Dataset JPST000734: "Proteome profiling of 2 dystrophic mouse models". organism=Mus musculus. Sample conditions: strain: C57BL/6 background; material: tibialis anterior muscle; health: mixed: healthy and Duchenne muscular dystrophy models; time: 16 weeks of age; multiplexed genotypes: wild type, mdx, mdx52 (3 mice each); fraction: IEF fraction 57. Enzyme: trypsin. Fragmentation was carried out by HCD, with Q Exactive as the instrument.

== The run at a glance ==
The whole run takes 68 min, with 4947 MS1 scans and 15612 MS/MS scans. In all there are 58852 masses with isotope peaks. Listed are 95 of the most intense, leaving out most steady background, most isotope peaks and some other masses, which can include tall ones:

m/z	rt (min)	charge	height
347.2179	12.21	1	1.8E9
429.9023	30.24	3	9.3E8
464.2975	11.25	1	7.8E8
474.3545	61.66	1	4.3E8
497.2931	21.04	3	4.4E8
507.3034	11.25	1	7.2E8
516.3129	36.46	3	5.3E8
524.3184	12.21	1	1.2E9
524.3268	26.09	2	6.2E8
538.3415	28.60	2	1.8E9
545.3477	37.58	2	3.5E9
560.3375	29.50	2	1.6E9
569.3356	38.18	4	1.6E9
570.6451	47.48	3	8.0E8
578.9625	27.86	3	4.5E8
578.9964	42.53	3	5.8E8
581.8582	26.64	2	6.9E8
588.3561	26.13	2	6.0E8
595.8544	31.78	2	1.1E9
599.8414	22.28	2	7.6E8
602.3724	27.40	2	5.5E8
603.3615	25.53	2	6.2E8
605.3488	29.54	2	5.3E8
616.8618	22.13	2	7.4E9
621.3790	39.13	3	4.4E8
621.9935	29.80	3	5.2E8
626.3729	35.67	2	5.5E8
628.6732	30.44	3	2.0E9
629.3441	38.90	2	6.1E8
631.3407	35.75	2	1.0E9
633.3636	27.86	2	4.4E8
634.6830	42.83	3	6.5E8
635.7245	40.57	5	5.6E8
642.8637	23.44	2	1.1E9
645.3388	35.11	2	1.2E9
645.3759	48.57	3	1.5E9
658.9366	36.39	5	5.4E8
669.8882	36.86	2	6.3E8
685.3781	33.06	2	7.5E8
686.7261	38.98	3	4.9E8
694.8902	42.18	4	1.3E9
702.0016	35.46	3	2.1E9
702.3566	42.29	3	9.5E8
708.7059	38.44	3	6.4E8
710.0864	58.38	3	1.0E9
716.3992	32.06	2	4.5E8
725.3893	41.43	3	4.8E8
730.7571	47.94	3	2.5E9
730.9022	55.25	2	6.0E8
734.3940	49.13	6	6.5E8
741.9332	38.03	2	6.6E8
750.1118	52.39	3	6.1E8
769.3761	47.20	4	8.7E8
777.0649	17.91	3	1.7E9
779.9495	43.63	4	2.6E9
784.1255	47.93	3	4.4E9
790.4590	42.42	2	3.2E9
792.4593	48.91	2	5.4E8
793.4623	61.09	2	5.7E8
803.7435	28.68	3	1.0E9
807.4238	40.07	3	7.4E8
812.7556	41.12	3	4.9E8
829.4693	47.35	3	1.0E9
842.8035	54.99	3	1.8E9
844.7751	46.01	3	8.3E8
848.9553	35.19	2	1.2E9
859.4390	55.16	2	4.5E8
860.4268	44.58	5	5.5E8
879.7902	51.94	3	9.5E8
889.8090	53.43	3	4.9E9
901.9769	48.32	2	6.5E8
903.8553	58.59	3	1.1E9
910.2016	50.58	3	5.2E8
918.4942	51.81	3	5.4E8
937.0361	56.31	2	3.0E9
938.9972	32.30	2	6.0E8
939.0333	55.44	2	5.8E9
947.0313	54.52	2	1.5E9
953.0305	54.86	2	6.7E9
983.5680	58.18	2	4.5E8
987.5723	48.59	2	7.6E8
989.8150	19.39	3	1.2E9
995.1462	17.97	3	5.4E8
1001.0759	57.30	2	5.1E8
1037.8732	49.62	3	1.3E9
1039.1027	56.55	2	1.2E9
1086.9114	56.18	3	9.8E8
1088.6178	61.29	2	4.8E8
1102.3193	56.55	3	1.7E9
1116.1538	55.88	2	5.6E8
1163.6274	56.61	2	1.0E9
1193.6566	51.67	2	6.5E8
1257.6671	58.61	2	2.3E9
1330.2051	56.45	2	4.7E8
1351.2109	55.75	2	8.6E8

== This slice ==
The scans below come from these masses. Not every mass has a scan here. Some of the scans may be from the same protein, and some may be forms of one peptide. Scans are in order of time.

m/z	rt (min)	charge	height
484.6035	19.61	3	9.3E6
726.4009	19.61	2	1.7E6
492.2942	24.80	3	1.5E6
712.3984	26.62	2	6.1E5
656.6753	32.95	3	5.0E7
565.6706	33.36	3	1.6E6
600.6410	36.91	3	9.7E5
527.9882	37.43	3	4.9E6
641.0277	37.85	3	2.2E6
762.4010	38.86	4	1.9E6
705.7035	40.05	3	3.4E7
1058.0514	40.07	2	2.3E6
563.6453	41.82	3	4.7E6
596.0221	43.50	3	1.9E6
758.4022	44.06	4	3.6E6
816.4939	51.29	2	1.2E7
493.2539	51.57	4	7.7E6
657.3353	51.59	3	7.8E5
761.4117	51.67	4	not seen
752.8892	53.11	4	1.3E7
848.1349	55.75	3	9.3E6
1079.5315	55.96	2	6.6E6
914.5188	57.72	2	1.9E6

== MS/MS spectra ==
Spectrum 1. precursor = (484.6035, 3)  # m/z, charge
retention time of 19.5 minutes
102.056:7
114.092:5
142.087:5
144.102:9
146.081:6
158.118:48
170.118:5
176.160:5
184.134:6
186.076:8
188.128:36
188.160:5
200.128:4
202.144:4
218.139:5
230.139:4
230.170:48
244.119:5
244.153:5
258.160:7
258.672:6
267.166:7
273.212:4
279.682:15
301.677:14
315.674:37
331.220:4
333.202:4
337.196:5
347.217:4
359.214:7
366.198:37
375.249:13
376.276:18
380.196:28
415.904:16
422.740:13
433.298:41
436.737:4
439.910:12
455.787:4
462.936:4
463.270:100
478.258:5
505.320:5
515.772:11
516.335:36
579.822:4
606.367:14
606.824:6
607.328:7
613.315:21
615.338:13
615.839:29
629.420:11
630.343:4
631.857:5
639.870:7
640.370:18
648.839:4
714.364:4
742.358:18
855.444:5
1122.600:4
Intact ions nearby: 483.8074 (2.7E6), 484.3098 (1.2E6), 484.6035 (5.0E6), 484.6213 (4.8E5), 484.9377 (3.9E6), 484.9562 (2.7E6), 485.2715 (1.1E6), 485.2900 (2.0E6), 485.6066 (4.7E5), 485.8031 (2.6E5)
Annotated peaks:
102.06: immonium E
230.17: cleaved tag
258.16: b2++
315.67: b3++
331.22: a1
359.21: b1
376.28: y1
380.20: b4++
433.30: y2
436.74: b5++
463.27: precursor-CH4SO+++
516.34: y3-CH4SO
613.32: b3-NH3
629.42: y4-CH4SO
630.34: b3
742.36: b4-NH3
855.44: b5-NH3
Best hit: [TMT6plex]-ERDELM[Oxidation]GK[TMT6plex] (firm, 99%)

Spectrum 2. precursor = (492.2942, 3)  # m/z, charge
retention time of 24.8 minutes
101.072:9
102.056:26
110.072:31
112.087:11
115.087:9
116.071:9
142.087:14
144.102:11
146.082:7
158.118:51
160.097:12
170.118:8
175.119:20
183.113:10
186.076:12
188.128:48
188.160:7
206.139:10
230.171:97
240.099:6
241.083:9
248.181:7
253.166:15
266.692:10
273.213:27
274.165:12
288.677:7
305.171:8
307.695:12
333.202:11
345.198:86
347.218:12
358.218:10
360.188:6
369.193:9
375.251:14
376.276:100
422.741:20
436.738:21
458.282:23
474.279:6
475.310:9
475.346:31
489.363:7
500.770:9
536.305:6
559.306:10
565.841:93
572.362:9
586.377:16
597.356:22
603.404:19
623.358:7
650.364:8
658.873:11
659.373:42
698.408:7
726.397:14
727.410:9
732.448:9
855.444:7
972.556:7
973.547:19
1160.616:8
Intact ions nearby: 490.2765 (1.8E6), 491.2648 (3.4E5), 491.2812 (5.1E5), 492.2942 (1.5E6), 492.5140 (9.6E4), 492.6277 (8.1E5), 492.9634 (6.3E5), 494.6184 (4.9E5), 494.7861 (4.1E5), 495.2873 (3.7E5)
Annotated peaks:
101.07: immonium Q
102.06: immonium E
112.09: immonium R-NH3
230.17: cleaved tag
307.70: b3++
345.20: b1
358.22: y4-NH3++
376.28: y1
436.74: b5++
458.28: b2
475.35: y2
500.77: b6++
565.84: y7++
597.36: b3-NH3
603.40: y3
726.40: b4-NH3
732.45: y4
855.44: b5-NH3
Best hit: [TMT6plex]-DLREEQVK[TMT6plex] (firm, 99%)

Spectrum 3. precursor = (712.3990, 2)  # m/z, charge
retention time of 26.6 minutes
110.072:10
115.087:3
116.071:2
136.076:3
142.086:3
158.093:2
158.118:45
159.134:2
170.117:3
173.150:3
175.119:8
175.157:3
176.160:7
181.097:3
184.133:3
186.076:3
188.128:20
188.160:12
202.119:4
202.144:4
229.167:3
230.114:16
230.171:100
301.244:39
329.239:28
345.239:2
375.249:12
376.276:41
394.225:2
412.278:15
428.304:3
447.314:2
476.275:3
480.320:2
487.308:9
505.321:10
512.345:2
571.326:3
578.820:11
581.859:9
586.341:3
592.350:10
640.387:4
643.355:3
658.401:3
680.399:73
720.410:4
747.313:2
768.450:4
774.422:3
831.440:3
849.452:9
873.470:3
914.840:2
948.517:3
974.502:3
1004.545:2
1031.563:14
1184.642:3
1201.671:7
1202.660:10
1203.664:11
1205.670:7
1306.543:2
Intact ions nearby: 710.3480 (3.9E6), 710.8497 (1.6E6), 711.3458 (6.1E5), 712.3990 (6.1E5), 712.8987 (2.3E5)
Annotated peaks:
230.17: cleaved tag
301.24: a1
329.24: b1
376.28: y1
412.28: b2-CH4SO
476.28: b2
487.31: y2-H2O
505.32: y2
592.35: y3
640.39: b4-CH4SO
680.40: precursor-CH4SO++
720.41: y4
768.45: b5-CH4SO
831.44: y5-H2O
849.45: y5
948.52: y6
1031.56: y7-CH4SO
Best hit: [TMT6plex]-VM[Oxidation]VEQSEK[TMT6plex] (firm, 99%)

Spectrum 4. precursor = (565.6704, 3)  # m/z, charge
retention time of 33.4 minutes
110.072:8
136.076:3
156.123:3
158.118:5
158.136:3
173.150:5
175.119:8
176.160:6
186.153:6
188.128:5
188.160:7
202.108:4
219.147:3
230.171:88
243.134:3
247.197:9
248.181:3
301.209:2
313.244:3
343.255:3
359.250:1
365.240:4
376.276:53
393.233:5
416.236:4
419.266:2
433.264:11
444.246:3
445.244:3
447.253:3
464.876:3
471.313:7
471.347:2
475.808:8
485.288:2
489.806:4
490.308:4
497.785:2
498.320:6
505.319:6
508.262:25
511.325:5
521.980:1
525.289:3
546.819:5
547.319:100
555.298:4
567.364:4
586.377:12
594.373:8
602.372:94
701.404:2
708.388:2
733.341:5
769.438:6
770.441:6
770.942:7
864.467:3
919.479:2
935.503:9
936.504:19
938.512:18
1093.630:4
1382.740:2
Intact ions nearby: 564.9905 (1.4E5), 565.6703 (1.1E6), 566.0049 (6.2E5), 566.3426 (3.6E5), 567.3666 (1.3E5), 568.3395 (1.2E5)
Annotated peaks:
136.08: immonium Y
230.17: cleaved tag
359.25: y1-NH3
365.24: a1
376.28: y1
393.23: b1
433.26: b3++
471.35: K[TMT6plex]I internal
489.81: b4++
490.31: b4++ isotope
505.32: y2
508.26: b2
547.32: b5++
586.38: DK[TMT6plex]I internal
594.37: y6++
602.37: y3
701.40: DK[TMT6plex]ID internal
1093.63: b5
Best hit: [TMT6plex]-YDK[TMT6plex]IDPEK[TMT6plex] (firm, 99%)

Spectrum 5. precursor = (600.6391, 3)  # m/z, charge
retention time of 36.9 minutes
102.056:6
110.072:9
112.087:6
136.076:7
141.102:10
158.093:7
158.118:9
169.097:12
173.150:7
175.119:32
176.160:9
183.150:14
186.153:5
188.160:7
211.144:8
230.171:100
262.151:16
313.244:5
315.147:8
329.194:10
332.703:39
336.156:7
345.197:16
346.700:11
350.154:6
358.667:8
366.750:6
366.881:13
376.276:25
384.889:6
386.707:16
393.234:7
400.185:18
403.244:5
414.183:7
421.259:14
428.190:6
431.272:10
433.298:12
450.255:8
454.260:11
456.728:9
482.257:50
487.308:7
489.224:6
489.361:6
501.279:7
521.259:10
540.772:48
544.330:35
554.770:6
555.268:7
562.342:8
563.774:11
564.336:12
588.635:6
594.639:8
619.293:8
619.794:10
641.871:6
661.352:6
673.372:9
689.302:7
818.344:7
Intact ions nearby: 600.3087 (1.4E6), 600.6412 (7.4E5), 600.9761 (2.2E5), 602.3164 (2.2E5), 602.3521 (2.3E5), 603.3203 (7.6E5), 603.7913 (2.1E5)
Annotated peaks:
102.06: immonium E
110.07: immonium H
112.09: immonium R-NH3
158.09: y1-NH3
175.12: y1
230.17: cleaved tag
345.20: b1
346.70: b4++
403.24: b5++
454.26: a2
482.26: b2
489.22: y4-CH4SO
594.64: precursor-H2O+++
689.30: y6-CH4SO
818.34: y7-CH4SO
Best hit: [TMT6plex]-DHPLLLEAEAC[Carbamidomethyl]M[Oxidation]R (tentative, 40%)

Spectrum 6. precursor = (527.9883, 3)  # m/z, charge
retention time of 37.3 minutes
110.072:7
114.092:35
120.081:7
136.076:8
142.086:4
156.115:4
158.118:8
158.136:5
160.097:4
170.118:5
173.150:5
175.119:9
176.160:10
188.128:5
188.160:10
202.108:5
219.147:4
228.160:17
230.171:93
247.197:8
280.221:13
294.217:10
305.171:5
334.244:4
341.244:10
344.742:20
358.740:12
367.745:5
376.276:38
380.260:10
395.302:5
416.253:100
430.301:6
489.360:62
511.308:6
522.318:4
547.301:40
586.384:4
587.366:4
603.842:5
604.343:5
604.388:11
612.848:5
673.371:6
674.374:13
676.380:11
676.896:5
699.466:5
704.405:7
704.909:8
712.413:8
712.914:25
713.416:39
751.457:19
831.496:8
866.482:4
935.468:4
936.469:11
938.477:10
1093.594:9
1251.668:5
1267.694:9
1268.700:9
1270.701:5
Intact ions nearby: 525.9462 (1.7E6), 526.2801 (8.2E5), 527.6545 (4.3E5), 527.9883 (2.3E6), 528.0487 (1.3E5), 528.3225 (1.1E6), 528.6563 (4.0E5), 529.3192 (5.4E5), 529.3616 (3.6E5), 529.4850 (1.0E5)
Annotated peaks:
120.08: immonium F
230.17: cleaved tag
294.22: b1++
358.74: b2++
376.28: y1
416.25: b3++
489.36: y2
547.30: b5++
587.37: y3-NH3
603.84: b6++
604.34: b6++ isotope
604.39: y3
751.46: y4
831.50: b3
866.48: y5
1093.59: b5
Best hit: [TMT6plex]-K[TMT6plex]EDFDLK[TMT6plex] (firm, 99%)

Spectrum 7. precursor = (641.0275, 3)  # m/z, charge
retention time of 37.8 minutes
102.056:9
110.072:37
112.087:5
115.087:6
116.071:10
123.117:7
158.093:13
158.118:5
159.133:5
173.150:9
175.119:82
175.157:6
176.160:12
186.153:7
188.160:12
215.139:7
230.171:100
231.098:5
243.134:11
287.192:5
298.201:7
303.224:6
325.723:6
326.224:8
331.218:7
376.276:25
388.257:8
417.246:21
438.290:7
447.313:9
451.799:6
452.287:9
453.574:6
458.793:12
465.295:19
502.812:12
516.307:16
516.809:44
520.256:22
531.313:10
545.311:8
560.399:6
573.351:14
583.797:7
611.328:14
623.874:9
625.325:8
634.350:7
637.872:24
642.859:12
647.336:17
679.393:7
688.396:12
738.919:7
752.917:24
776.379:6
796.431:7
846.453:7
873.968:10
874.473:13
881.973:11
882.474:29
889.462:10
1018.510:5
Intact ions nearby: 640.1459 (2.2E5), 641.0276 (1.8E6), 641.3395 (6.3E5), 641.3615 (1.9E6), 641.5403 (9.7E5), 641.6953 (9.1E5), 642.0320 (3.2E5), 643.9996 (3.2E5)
Annotated peaks:
102.06: immonium E
112.09: immonium R-NH3
158.09: y1-NH3
175.12: y1
230.17: cleaved tag
303.22: a1
331.22: b1
388.26: b3++
417.25: y3
452.29: b4++
516.81: b5++
573.35: b6++
637.87: b7++
647.34: y5
679.39: b8-H2O++
688.40: b8++
752.92: b9++
776.38: y6
889.46: y7
1018.51: y8
Best hit: [TMT6plex]-TSK[TMT6plex]QELETELER (firm, 99%)

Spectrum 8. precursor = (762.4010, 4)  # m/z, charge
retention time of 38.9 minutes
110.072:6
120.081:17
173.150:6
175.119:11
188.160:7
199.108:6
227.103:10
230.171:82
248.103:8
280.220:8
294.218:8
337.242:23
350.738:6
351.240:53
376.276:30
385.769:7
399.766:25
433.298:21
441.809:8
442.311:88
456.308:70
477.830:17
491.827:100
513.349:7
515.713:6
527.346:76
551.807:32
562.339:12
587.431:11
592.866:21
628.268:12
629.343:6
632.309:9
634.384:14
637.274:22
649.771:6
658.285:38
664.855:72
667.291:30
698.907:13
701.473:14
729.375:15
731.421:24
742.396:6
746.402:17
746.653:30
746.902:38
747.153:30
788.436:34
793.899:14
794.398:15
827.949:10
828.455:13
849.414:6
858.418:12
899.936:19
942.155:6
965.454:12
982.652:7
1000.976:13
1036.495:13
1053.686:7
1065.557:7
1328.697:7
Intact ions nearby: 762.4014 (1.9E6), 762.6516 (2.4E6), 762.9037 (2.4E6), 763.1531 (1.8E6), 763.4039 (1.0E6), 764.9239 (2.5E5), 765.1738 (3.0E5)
Annotated peaks:
199.11: EP-CO internal
227.10: EP internal
230.17: cleaved tag
294.22: b1++
351.24: b2++
376.28: y1
399.77: b3++
433.30: y2
456.31: b4++
491.83: b5++
527.35: b6++
551.81: y8++
562.34: y3
587.43: b1
592.87: b7++
664.86: y10++
701.47: b2
729.38: y11++
746.40: precursor-CH4SO++++
746.65: precursor-CH4SO++++ isotope
746.90: precursor-CH4SO++++ 2nd isotope
747.15: precursor-CH4SO++++ 3rd isotope
788.44: y5
793.90: y12++
794.40: y12++ isotope
849.41: y13-H2O++
858.42: y13++
982.65: b5
1053.69: b6
1328.70: y10
Best hit: [TMT6plex]-K[TMT6plex]NPLAAMM[Oxidation]EEEPESARPEEGK[TMT6plex] (good, 95%)

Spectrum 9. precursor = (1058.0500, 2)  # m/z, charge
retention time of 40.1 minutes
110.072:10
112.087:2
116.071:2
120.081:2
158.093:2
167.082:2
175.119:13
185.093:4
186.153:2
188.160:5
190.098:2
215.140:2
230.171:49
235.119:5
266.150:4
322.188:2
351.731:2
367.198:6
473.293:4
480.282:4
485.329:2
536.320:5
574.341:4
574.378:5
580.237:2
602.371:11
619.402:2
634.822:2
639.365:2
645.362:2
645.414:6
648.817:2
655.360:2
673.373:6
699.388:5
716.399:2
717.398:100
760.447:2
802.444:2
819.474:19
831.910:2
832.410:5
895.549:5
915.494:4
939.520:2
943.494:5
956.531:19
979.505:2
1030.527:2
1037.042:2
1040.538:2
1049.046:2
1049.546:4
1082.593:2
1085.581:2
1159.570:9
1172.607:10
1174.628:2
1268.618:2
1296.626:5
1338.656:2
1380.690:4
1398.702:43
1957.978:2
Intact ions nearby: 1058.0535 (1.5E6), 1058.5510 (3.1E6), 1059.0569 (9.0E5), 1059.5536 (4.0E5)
Annotated peaks:
110.07: immonium H
112.09: immonium R-NH3
116.07: a1
120.08: immonium F
158.09: y1-NH3
167.08: PS-H2O internal
175.12: y1
185.09: PS internal
215.14: TL internal
230.17: cleaved tag
235.12: HP internal
322.19: y2
473.29: K[TMT6plex]D internal
536.32: y4
574.34: TK[TMT6plex]D internal
574.38: a3
580.24: PESEH internal
602.37: b3
645.36: PSVTLF internal
648.82: b9++
699.39: b4-H2O
717.40: b4
802.44: y7-NH3
819.47: y7
831.91: b13-H2O++
832.41: b13-NH3++
915.49: a6
943.49: b6
956.53: y8
1030.53: b7
1049.05: precursor-H2O++
1049.55: precursor-NH3++
1085.58: y9
1159.57: b8
1172.61: y10
1296.63: b9
1380.69: y12-H2O
1398.70: y12
Best hit: [Acetyl]-TTK[TMT6plex]DPESEHPSVTLFR (firm, 99%)

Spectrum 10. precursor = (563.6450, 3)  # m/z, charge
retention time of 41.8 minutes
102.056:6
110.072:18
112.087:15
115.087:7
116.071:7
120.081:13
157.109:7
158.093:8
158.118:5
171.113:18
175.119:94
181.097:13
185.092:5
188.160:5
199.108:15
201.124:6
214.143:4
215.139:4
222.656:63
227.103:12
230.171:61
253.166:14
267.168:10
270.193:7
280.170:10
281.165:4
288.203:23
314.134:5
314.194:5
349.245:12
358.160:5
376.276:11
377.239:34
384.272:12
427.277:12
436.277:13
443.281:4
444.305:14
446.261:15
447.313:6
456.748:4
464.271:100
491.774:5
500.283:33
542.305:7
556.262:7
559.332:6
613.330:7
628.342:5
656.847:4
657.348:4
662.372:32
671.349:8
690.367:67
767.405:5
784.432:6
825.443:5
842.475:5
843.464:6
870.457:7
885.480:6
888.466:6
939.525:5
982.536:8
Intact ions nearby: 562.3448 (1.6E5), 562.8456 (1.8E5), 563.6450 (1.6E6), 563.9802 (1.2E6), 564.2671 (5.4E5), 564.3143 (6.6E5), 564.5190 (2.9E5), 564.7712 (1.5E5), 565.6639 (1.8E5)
Annotated peaks:
102.06: immonium E
112.09: immonium R-NH3
120.08: immonium F
157.11: y1-H2O
158.09: y1-NH3
171.11: PT-CO internal
175.12: y1
181.10: PT-H2O internal
185.09: SP internal
199.11: PT internal
214.14: y3-NH3++
215.14: TL internal
222.66: y3++
227.10: PE internal
230.17: cleaved tag
270.19: IR internal
280.17: y4++
314.13: SPE internal
314.19: y2-NH3
349.25: a1
358.16: LED internal
377.24: b1
427.28: y3-NH3
436.28: a2
444.31: y3
446.26: b2-H2O
464.27: b2
491.77: y8-NH3++
500.28: y8++
542.31: y4-NH3
556.26: PTLED internal
559.33: y4
613.33: y10++
656.85: y11++
657.35: y11++ isotope
662.37: a4
671.35: y5-NH3
690.37: b4
784.43: y6-NH3
870.46: b6-H2O
885.48: y7-NH3
888.47: b6
982.54: y8-NH3
Best hit: [TMT6plex]-FSPEPTLEDIRR (firm, 99%)

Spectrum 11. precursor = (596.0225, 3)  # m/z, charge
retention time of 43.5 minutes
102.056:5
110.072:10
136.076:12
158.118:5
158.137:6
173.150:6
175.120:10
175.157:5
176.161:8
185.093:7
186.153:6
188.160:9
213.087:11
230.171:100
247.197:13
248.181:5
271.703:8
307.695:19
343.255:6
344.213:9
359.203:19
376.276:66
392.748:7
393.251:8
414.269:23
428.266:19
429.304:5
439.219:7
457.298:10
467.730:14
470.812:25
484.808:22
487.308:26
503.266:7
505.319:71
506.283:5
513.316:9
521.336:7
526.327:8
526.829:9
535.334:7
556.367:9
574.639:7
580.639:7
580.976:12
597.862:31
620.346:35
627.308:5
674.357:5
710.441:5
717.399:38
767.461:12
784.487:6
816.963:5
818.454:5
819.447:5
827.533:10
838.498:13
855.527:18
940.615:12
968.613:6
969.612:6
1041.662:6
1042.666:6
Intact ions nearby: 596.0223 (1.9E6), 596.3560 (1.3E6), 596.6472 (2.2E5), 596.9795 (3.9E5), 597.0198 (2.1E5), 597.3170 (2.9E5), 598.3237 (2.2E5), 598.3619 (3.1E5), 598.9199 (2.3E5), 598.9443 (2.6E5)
Annotated peaks:
102.06: immonium E
185.09: PD-CO internal
213.09: PD internal
230.17: cleaved tag
307.70: b3++
343.26: b1
359.20: y4++
376.28: y1
392.75: b5++
428.27: b6++
484.81: b7++
487.31: y2-H2O
505.32: y2
526.33: b8-H2O++
526.83: b8-H2O++ isotope
535.33: b8++
620.35: y3
710.44: b4-NH3
717.40: y4
767.46: b5-NH3
784.49: b5
818.45: y5
827.53: a6
838.50: b6-NH3
855.53: b6
940.62: a7
968.61: b7
969.61: b7 isotope
Best hit: [TMT6plex]-LRDLGALTPDEK[TMT6plex] (firm, 99%)

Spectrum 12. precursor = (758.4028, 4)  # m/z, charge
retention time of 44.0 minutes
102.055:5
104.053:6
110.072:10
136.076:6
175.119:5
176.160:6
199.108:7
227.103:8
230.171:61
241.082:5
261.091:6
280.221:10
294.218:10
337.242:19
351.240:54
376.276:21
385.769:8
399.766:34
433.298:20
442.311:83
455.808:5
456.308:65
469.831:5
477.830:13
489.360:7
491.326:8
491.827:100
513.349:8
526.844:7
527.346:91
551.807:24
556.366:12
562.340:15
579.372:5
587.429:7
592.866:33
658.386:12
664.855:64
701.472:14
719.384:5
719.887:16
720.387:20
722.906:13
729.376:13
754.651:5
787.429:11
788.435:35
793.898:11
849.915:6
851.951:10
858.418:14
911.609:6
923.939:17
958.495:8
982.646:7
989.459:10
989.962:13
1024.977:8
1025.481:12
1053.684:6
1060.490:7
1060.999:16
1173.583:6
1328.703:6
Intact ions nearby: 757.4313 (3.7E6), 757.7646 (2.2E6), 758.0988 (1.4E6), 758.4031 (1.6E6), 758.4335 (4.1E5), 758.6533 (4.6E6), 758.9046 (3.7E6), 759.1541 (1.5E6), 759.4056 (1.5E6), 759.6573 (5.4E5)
Relative to scan 8, the neutral mass is about 15.99 Da lighter. Recurring here: scan 8's y3, y5, y8++, y10, y10++, y11++, y12++ and y13++.
Annotated peaks:
102.06: immonium E
104.05: immonium M
199.11: EP-CO internal
227.10: EP internal
230.17: cleaved tag
261.09: ME internal
294.22: b1++
351.24: b2++
376.28: y1
399.77: b3++
433.30: y2
456.31: b4++
491.83: b5++
527.35: b6++
551.81: y8++
562.34: y3
587.43: b1
592.87: b7++
658.39: b8++
664.86: y10++
701.47: b2
722.91: b9++
729.38: y11++
787.43: b10++
788.44: y5
793.90: y12++
851.95: b11++
858.42: y13++
911.61: b4
923.94: y14++
982.65: b5
989.46: y15++
989.96: y15++ isotope
1024.98: y16++
1025.48: y16++ isotope
1053.68: b6
1060.49: y17++
1061.00: y17++ isotope
1328.70: y10
Best hit: [TMT6plex]-K[TMT6plex]NPLAAMMEEEPESARPEEGK[TMT6plex] (firm, 99%)

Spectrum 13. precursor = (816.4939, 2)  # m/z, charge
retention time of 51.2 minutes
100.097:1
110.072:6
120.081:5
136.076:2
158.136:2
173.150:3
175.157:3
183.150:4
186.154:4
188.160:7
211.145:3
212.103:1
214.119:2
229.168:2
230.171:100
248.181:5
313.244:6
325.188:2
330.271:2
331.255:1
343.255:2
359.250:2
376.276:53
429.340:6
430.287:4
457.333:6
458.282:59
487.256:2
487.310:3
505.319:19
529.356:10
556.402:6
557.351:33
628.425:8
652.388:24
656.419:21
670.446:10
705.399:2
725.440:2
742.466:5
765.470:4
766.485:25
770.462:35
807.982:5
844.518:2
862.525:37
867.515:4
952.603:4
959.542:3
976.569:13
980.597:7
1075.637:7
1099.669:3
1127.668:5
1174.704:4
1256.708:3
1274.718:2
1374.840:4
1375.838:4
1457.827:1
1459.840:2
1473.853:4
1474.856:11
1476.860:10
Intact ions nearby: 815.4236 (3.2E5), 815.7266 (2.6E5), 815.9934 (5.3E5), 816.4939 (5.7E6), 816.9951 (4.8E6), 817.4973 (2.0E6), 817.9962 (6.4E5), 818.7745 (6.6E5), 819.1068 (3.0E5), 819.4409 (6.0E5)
Annotated peaks:
120.08: immonium F
183.15: PL-CO internal
211.15: PL internal
212.10: NP internal
214.12: VN internal
230.17: cleaved tag
325.19: NPL internal
359.25: y1-NH3
376.28: y1
430.29: a1
458.28: b1
487.26: PLFE internal
487.31: y2-H2O
505.32: y2
529.36: a2
557.35: b2
628.43: a3
652.39: y3
656.42: b3
742.47: a4
765.47: y4
770.46: b4
807.98: precursor-NH3++
844.52: y5-H2O
862.53: y5
867.52: b5
952.60: a6
959.54: y6-NH3
976.57: y6
980.60: b6
1075.64: y7
1099.67: a7
1127.67: b7
1174.70: y8
1256.71: b8
Best hit: [TMT6plex]-K[Succinyl]VVNPLFEK[TMT6plex] (good, 90%)

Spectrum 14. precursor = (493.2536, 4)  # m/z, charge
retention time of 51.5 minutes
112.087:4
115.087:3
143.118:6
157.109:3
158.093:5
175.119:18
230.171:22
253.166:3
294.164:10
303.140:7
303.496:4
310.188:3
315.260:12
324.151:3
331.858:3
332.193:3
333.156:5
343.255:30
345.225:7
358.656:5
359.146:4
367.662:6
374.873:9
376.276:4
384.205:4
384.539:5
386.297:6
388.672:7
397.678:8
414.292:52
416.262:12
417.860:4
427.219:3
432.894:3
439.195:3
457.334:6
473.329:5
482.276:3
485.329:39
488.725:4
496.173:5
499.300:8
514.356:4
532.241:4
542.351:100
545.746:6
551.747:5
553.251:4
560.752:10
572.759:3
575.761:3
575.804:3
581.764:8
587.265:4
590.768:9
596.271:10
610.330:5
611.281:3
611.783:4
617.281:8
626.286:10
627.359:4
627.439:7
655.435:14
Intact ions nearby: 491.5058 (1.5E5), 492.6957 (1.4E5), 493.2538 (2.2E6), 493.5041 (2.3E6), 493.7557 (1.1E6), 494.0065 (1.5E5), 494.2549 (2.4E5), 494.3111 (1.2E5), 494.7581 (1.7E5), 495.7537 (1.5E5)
Annotated peaks:
112.09: immonium R-NH3
157.11: y1-H2O
158.09: y1-NH3
175.12: y1
230.17: cleaved tag
315.26: a1
343.26: b1
345.23: y3
386.30: a2
414.29: b2
416.26: y4
457.33: a3
485.33: b3
499.30: y5-CH4SO
514.36: a4
542.35: b4
627.36: y6-CH4SO
627.44: a5
655.44: b5
Best hit: [TMT6plex]-LAAGLAGSLEEQM[Oxidation]AGLR plus a calcium ion in place of two protons (+37.947 Da), site not determined (good, 90%)

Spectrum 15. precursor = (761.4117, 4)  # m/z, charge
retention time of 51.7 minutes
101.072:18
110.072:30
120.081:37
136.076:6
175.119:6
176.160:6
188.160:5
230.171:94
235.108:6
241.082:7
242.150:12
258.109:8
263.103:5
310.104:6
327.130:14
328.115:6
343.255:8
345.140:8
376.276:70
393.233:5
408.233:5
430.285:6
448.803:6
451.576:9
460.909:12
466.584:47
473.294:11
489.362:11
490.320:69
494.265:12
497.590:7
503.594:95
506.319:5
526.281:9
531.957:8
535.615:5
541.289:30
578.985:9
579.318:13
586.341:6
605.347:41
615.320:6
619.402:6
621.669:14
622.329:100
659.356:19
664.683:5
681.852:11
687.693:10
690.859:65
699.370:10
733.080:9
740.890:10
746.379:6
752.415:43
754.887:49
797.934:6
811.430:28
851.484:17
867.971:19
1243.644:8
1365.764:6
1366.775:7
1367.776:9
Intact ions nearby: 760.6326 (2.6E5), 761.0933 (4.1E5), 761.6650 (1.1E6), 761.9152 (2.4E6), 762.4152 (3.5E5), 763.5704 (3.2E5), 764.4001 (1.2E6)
Annotated peaks:
101.07: immonium Q
110.07: immonium H
120.08: immonium F
230.17: cleaved tag
235.11: FD-CO internal
242.15: QL internal
258.11: QE internal
263.10: FD internal
327.13: QES-H2O internal
345.14: QES internal
376.28: y1
408.23: b5++
460.91: b10+++
473.29: y2-NH3
490.32: y2
503.59: b11+++
541.29: b12+++
578.99: b13+++
579.32: b13+++ isotope
605.35: y3
621.67: b14+++
622.33: b9++
659.36: b4
664.68: b15+++
681.85: b10-H2O++
690.86: b10++
746.38: b11-NH3++
752.42: y4
754.89: b11++
811.43: b12++
851.48: y5
867.97: b13++
1243.64: b9
Best hit: [TMT6plex]-SNIDRLE[Methyl]GDHQLLQESLVFDNK[TMT6plex] (fair, 65%); alternatively [TMT6plex]-SNIDRLEGD[Methyl]HQLLQESLVFDNK[TMT6plex] (speculative, 20%)
The fragments leave the site open.

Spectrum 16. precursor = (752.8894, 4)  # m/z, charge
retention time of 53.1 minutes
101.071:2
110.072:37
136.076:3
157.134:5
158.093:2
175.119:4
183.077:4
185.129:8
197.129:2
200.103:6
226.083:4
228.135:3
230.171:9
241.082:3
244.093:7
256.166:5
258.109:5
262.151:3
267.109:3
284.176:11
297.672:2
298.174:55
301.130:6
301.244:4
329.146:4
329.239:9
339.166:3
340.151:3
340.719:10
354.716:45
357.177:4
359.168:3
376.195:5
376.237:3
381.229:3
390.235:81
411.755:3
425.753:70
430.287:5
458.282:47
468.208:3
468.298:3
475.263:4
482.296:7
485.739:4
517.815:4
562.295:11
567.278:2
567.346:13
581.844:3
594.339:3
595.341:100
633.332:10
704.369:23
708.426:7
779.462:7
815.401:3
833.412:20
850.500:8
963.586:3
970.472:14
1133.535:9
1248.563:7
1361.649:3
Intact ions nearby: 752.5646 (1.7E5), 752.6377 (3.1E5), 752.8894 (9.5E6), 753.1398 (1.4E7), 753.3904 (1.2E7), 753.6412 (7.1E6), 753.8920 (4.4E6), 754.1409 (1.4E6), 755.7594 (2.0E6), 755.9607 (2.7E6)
Annotated peaks:
101.07: immonium Q
110.07: immonium H
136.08: immonium Y
157.13: IA-CO internal
158.09: y1-NH3
175.12: y1
185.13: IA internal
200.10: AQ internal
226.08: NE-H2O internal
228.14: LN internal
230.17: cleaved tag
244.09: NE internal
256.17: IAA internal
258.11: QE internal
262.15: y2
267.11: EH internal
298.17: b3++
301.13: YH internal
301.24: a1
329.15: AQE internal
329.24: b1
339.17: ELN-H2O internal
354.72: b4++
357.18: ELN internal
359.17: y3-NH3
376.20: y3
381.23: b5-H2O++
390.24: b5++
425.75: b6++
430.29: a2
458.28: b2
475.26: y4
482.30: b7++
485.74: y9++
517.82: b8++
562.30: y5
567.35: a3
581.84: b9++
595.34: b3
633.33: y6
704.37: y7
708.43: b4
779.46: b5
815.40: y8-H2O
833.41: y8
850.50: b6
963.59: b7
970.47: y9
1133.54: y10
1248.56: y11
1361.65: y12
Best hit: [TMT6plex]-VEHIAALAQELNELDYHEAASVNSR (firm, 99%)

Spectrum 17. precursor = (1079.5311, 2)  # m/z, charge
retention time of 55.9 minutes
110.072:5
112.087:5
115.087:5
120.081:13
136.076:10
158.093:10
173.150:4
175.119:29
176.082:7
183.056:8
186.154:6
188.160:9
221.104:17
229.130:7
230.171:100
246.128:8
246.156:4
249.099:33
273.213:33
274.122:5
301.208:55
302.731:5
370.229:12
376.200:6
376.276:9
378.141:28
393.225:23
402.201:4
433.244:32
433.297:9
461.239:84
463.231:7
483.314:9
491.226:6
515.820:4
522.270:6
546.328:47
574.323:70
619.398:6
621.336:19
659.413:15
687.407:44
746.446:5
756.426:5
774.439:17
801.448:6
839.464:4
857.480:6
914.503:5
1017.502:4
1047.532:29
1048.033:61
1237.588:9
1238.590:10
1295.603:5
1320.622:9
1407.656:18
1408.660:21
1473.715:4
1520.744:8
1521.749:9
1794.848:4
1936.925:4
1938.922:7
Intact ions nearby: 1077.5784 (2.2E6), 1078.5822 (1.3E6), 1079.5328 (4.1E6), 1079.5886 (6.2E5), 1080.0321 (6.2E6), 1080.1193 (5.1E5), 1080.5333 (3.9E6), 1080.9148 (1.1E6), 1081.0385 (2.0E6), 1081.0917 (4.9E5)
Annotated peaks:
112.09: immonium R-NH3
120.08: immonium F
136.08: immonium Y
158.09: y1-NH3
175.12: y1
229.13: y2-NH3
230.17: cleaved tag
246.13: C[Carbamidomethyl]L-CO internal
246.16: y2
273.21: a1
274.12: C[Carbamidomethyl]L internal
301.21: b1
376.20: y3-NH3
393.23: y3
433.24: a2
461.24: b2
522.27: y4
546.33: a3
574.32: b3
621.34: y5
659.41: a4
687.41: b4
746.45: a5
756.43: b5-H2O
774.44: b5
857.48: b6-CH4SO
914.50: b7-CH4SO
1017.50: y9
1047.53: precursor-CH4SO++
1048.03: precursor-CH4SO++ isotope
1237.59: y11
1238.59: y11 isotope
1320.62: y12-CH4SO
1407.66: y13-CH4SO
1408.66: y13-CH4SO isotope
1520.74: y14-CH4SO
1521.75: y14-CH4SO isotope
Best hit: [TMT6plex]-AC[Carbamidomethyl]LISM[Oxidation]GYD[Dehydrated]LGEVEFAR (good, 85%)

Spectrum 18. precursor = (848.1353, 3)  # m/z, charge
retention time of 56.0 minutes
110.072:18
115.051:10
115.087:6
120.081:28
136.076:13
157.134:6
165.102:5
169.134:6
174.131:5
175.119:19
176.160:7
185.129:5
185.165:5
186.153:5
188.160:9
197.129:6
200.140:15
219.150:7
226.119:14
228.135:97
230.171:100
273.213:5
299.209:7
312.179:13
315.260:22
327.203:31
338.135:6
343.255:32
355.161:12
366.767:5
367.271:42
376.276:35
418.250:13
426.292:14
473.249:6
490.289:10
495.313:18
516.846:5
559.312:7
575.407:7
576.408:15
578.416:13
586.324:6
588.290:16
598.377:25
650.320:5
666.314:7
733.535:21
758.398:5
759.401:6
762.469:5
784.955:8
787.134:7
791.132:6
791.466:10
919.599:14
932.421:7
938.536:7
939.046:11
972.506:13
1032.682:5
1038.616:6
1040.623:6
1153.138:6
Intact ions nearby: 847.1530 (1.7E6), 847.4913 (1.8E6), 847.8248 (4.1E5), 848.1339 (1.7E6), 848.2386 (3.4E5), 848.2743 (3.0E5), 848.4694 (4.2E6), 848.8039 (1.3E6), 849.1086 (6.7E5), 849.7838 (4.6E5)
Annotated peaks:
136.08: immonium Y
230.17: cleaved tag
315.26: a1
343.26: b1
355.16: PQE internal
367.27: y2++
376.28: y1
516.85: y5++
598.38: y6++
666.31: b3
733.54: y2
919.60: y4
939.05: y12++
1032.68: y5
Best hit: [TMT6plex]-LM[Dioxidation]C[Carbamidomethyl]PQEIVDYIADK[TMT6plex]K[TMT6plex] (good, 90%)

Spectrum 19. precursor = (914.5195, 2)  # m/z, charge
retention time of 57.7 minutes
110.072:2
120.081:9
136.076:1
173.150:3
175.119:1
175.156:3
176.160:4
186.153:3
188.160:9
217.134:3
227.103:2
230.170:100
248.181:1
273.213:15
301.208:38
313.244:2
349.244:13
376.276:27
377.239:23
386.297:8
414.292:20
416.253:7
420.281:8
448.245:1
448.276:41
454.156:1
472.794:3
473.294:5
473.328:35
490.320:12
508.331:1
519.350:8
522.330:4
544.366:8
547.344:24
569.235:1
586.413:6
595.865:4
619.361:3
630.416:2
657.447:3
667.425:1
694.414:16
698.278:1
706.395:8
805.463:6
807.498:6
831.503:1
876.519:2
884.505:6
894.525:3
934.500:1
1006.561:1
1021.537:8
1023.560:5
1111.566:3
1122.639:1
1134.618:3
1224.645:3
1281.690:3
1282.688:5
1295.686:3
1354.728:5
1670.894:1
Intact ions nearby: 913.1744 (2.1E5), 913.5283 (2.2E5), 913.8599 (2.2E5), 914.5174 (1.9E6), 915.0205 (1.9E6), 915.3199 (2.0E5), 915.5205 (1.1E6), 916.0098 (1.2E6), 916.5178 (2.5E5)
Annotated peaks:
120.08: immonium F
230.17: cleaved tag
349.24: a1
376.28: y1
377.24: b1
420.28: a2
448.28: b2
473.29: y2-NH3
490.32: y2
519.35: a3
547.34: b3
619.36: y3
694.41: b4
706.40: y4
805.46: y5
807.50: b5
876.52: b6-H2O
894.53: b6
934.50: y6
1021.54: y7
1122.64: b8
1134.62: y8
1281.69: y9
Best hit: [TMT6plex]-FAVFLSEVSENK[TMT6plex] (firm, 99%)

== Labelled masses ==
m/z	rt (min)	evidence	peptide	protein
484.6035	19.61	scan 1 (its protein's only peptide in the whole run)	[TMT6plex]-ERDELM[Oxidation]GK[TMT6plex]	Filip1 (rests on one peptide)
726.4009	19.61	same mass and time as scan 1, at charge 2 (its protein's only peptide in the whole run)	[TMT6plex]-ERDELM[Oxidation]GK[TMT6plex]	Filip1 (rests on one peptide)
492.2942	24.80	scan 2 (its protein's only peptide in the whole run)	[TMT6plex]-DLREEQVK[TMT6plex]	Als2 (rests on one peptide)
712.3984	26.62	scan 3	[TMT6plex]-VM[Oxidation]VEQSEK[TMT6plex]	Fbh1
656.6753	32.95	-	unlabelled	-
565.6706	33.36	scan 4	[TMT6plex]-YDK[TMT6plex]IDPEK[TMT6plex]	Ndufab1
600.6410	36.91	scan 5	[TMT6plex]-DHPLLLEAEAC[Carbamidomethyl]M[Oxidation]R (only a guess)	Fbh1, if the peptide is right
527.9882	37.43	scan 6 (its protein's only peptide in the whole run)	[TMT6plex]-K[TMT6plex]EDFDLK[TMT6plex]	Phldb1 (rests on one peptide)
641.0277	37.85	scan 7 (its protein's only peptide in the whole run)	[TMT6plex]-TSK[TMT6plex]QELETELER	Golga5 (rests on one peptide)
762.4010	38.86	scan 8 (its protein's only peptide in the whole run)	[TMT6plex]-K[TMT6plex]NPLAAMM[Oxidation]EEEPESARPEEGK[TMT6plex]	Stac3 (rests on one peptide)
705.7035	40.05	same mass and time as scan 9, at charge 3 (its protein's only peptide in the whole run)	[Acetyl]-TTK[TMT6plex]DPESEHPSVTLFR	Acy1 (rests on one peptide)
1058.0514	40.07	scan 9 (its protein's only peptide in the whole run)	[Acetyl]-TTK[TMT6plex]DPESEHPSVTLFR	Acy1 (rests on one peptide)
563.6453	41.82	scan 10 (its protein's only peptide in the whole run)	[TMT6plex]-FSPEPTLEDIRR	Dctpp1 (rests on one peptide)
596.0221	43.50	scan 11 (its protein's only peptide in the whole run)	[TMT6plex]-LRDLGALTPDEK[TMT6plex]	Dhx57 (rests on one peptide)
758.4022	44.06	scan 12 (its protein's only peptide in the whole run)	[TMT6plex]-K[TMT6plex]NPLAAMMEEEPESARPEEGK[TMT6plex]	Stac3 (rests on one peptide)
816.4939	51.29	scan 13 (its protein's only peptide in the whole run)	[TMT6plex]-K[Succinyl]VVNPLFEK[TMT6plex]	Rpl7a (rests on one peptide)
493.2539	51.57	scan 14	[TMT6plex]-LAAGLAGSLEEQM[Oxidation]AGLR plus a calcium ion in place of two protons (+37.947 Da), site not determined	Actn3
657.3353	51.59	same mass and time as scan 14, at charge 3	[TMT6plex]-LAAGLAGSLEEQM[Oxidation]AGLR with a calcium ion in place of two protons (+37.947 Da) (unlocalised)	Actn3
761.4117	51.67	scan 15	[TMT6plex]-SNIDRLE[Methyl]GDHQLLQESLVFDNK[TMT6plex] (site uncertain)	Actn3
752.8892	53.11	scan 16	[TMT6plex]-VEHIAALAQELNELDYHEAASVNSR	Actn3
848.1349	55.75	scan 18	[TMT6plex]-LM[Dioxidation]C[Carbamidomethyl]PQEIVDYIADK[TMT6plex]K[TMT6plex]	Ndufab1
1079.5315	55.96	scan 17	[TMT6plex]-AC[Carbamidomethyl]LISM[Oxidation]GYD[Dehydrated]LGEVEFAR	Actn3
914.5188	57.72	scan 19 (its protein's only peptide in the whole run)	[TMT6plex]-FAVFLSEVSENK[TMT6plex]	Lrrc8a (or a close relative) (rests on one peptide)

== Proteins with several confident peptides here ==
- Scans 4 and 18: 2 peptides of Acyl carrier protein, mitochondrial (Ndufab1, Q9CR21). These scans cover residues 90-97 and 138-152 of its 156 residues.
- Scans 14, 15, 16 and 17: 4 peptides of Alpha-actinin-3 (Actn3, O88990). These scans cover residues 464-488, 669-685, 696-717 and 786-802 of its 900 residues.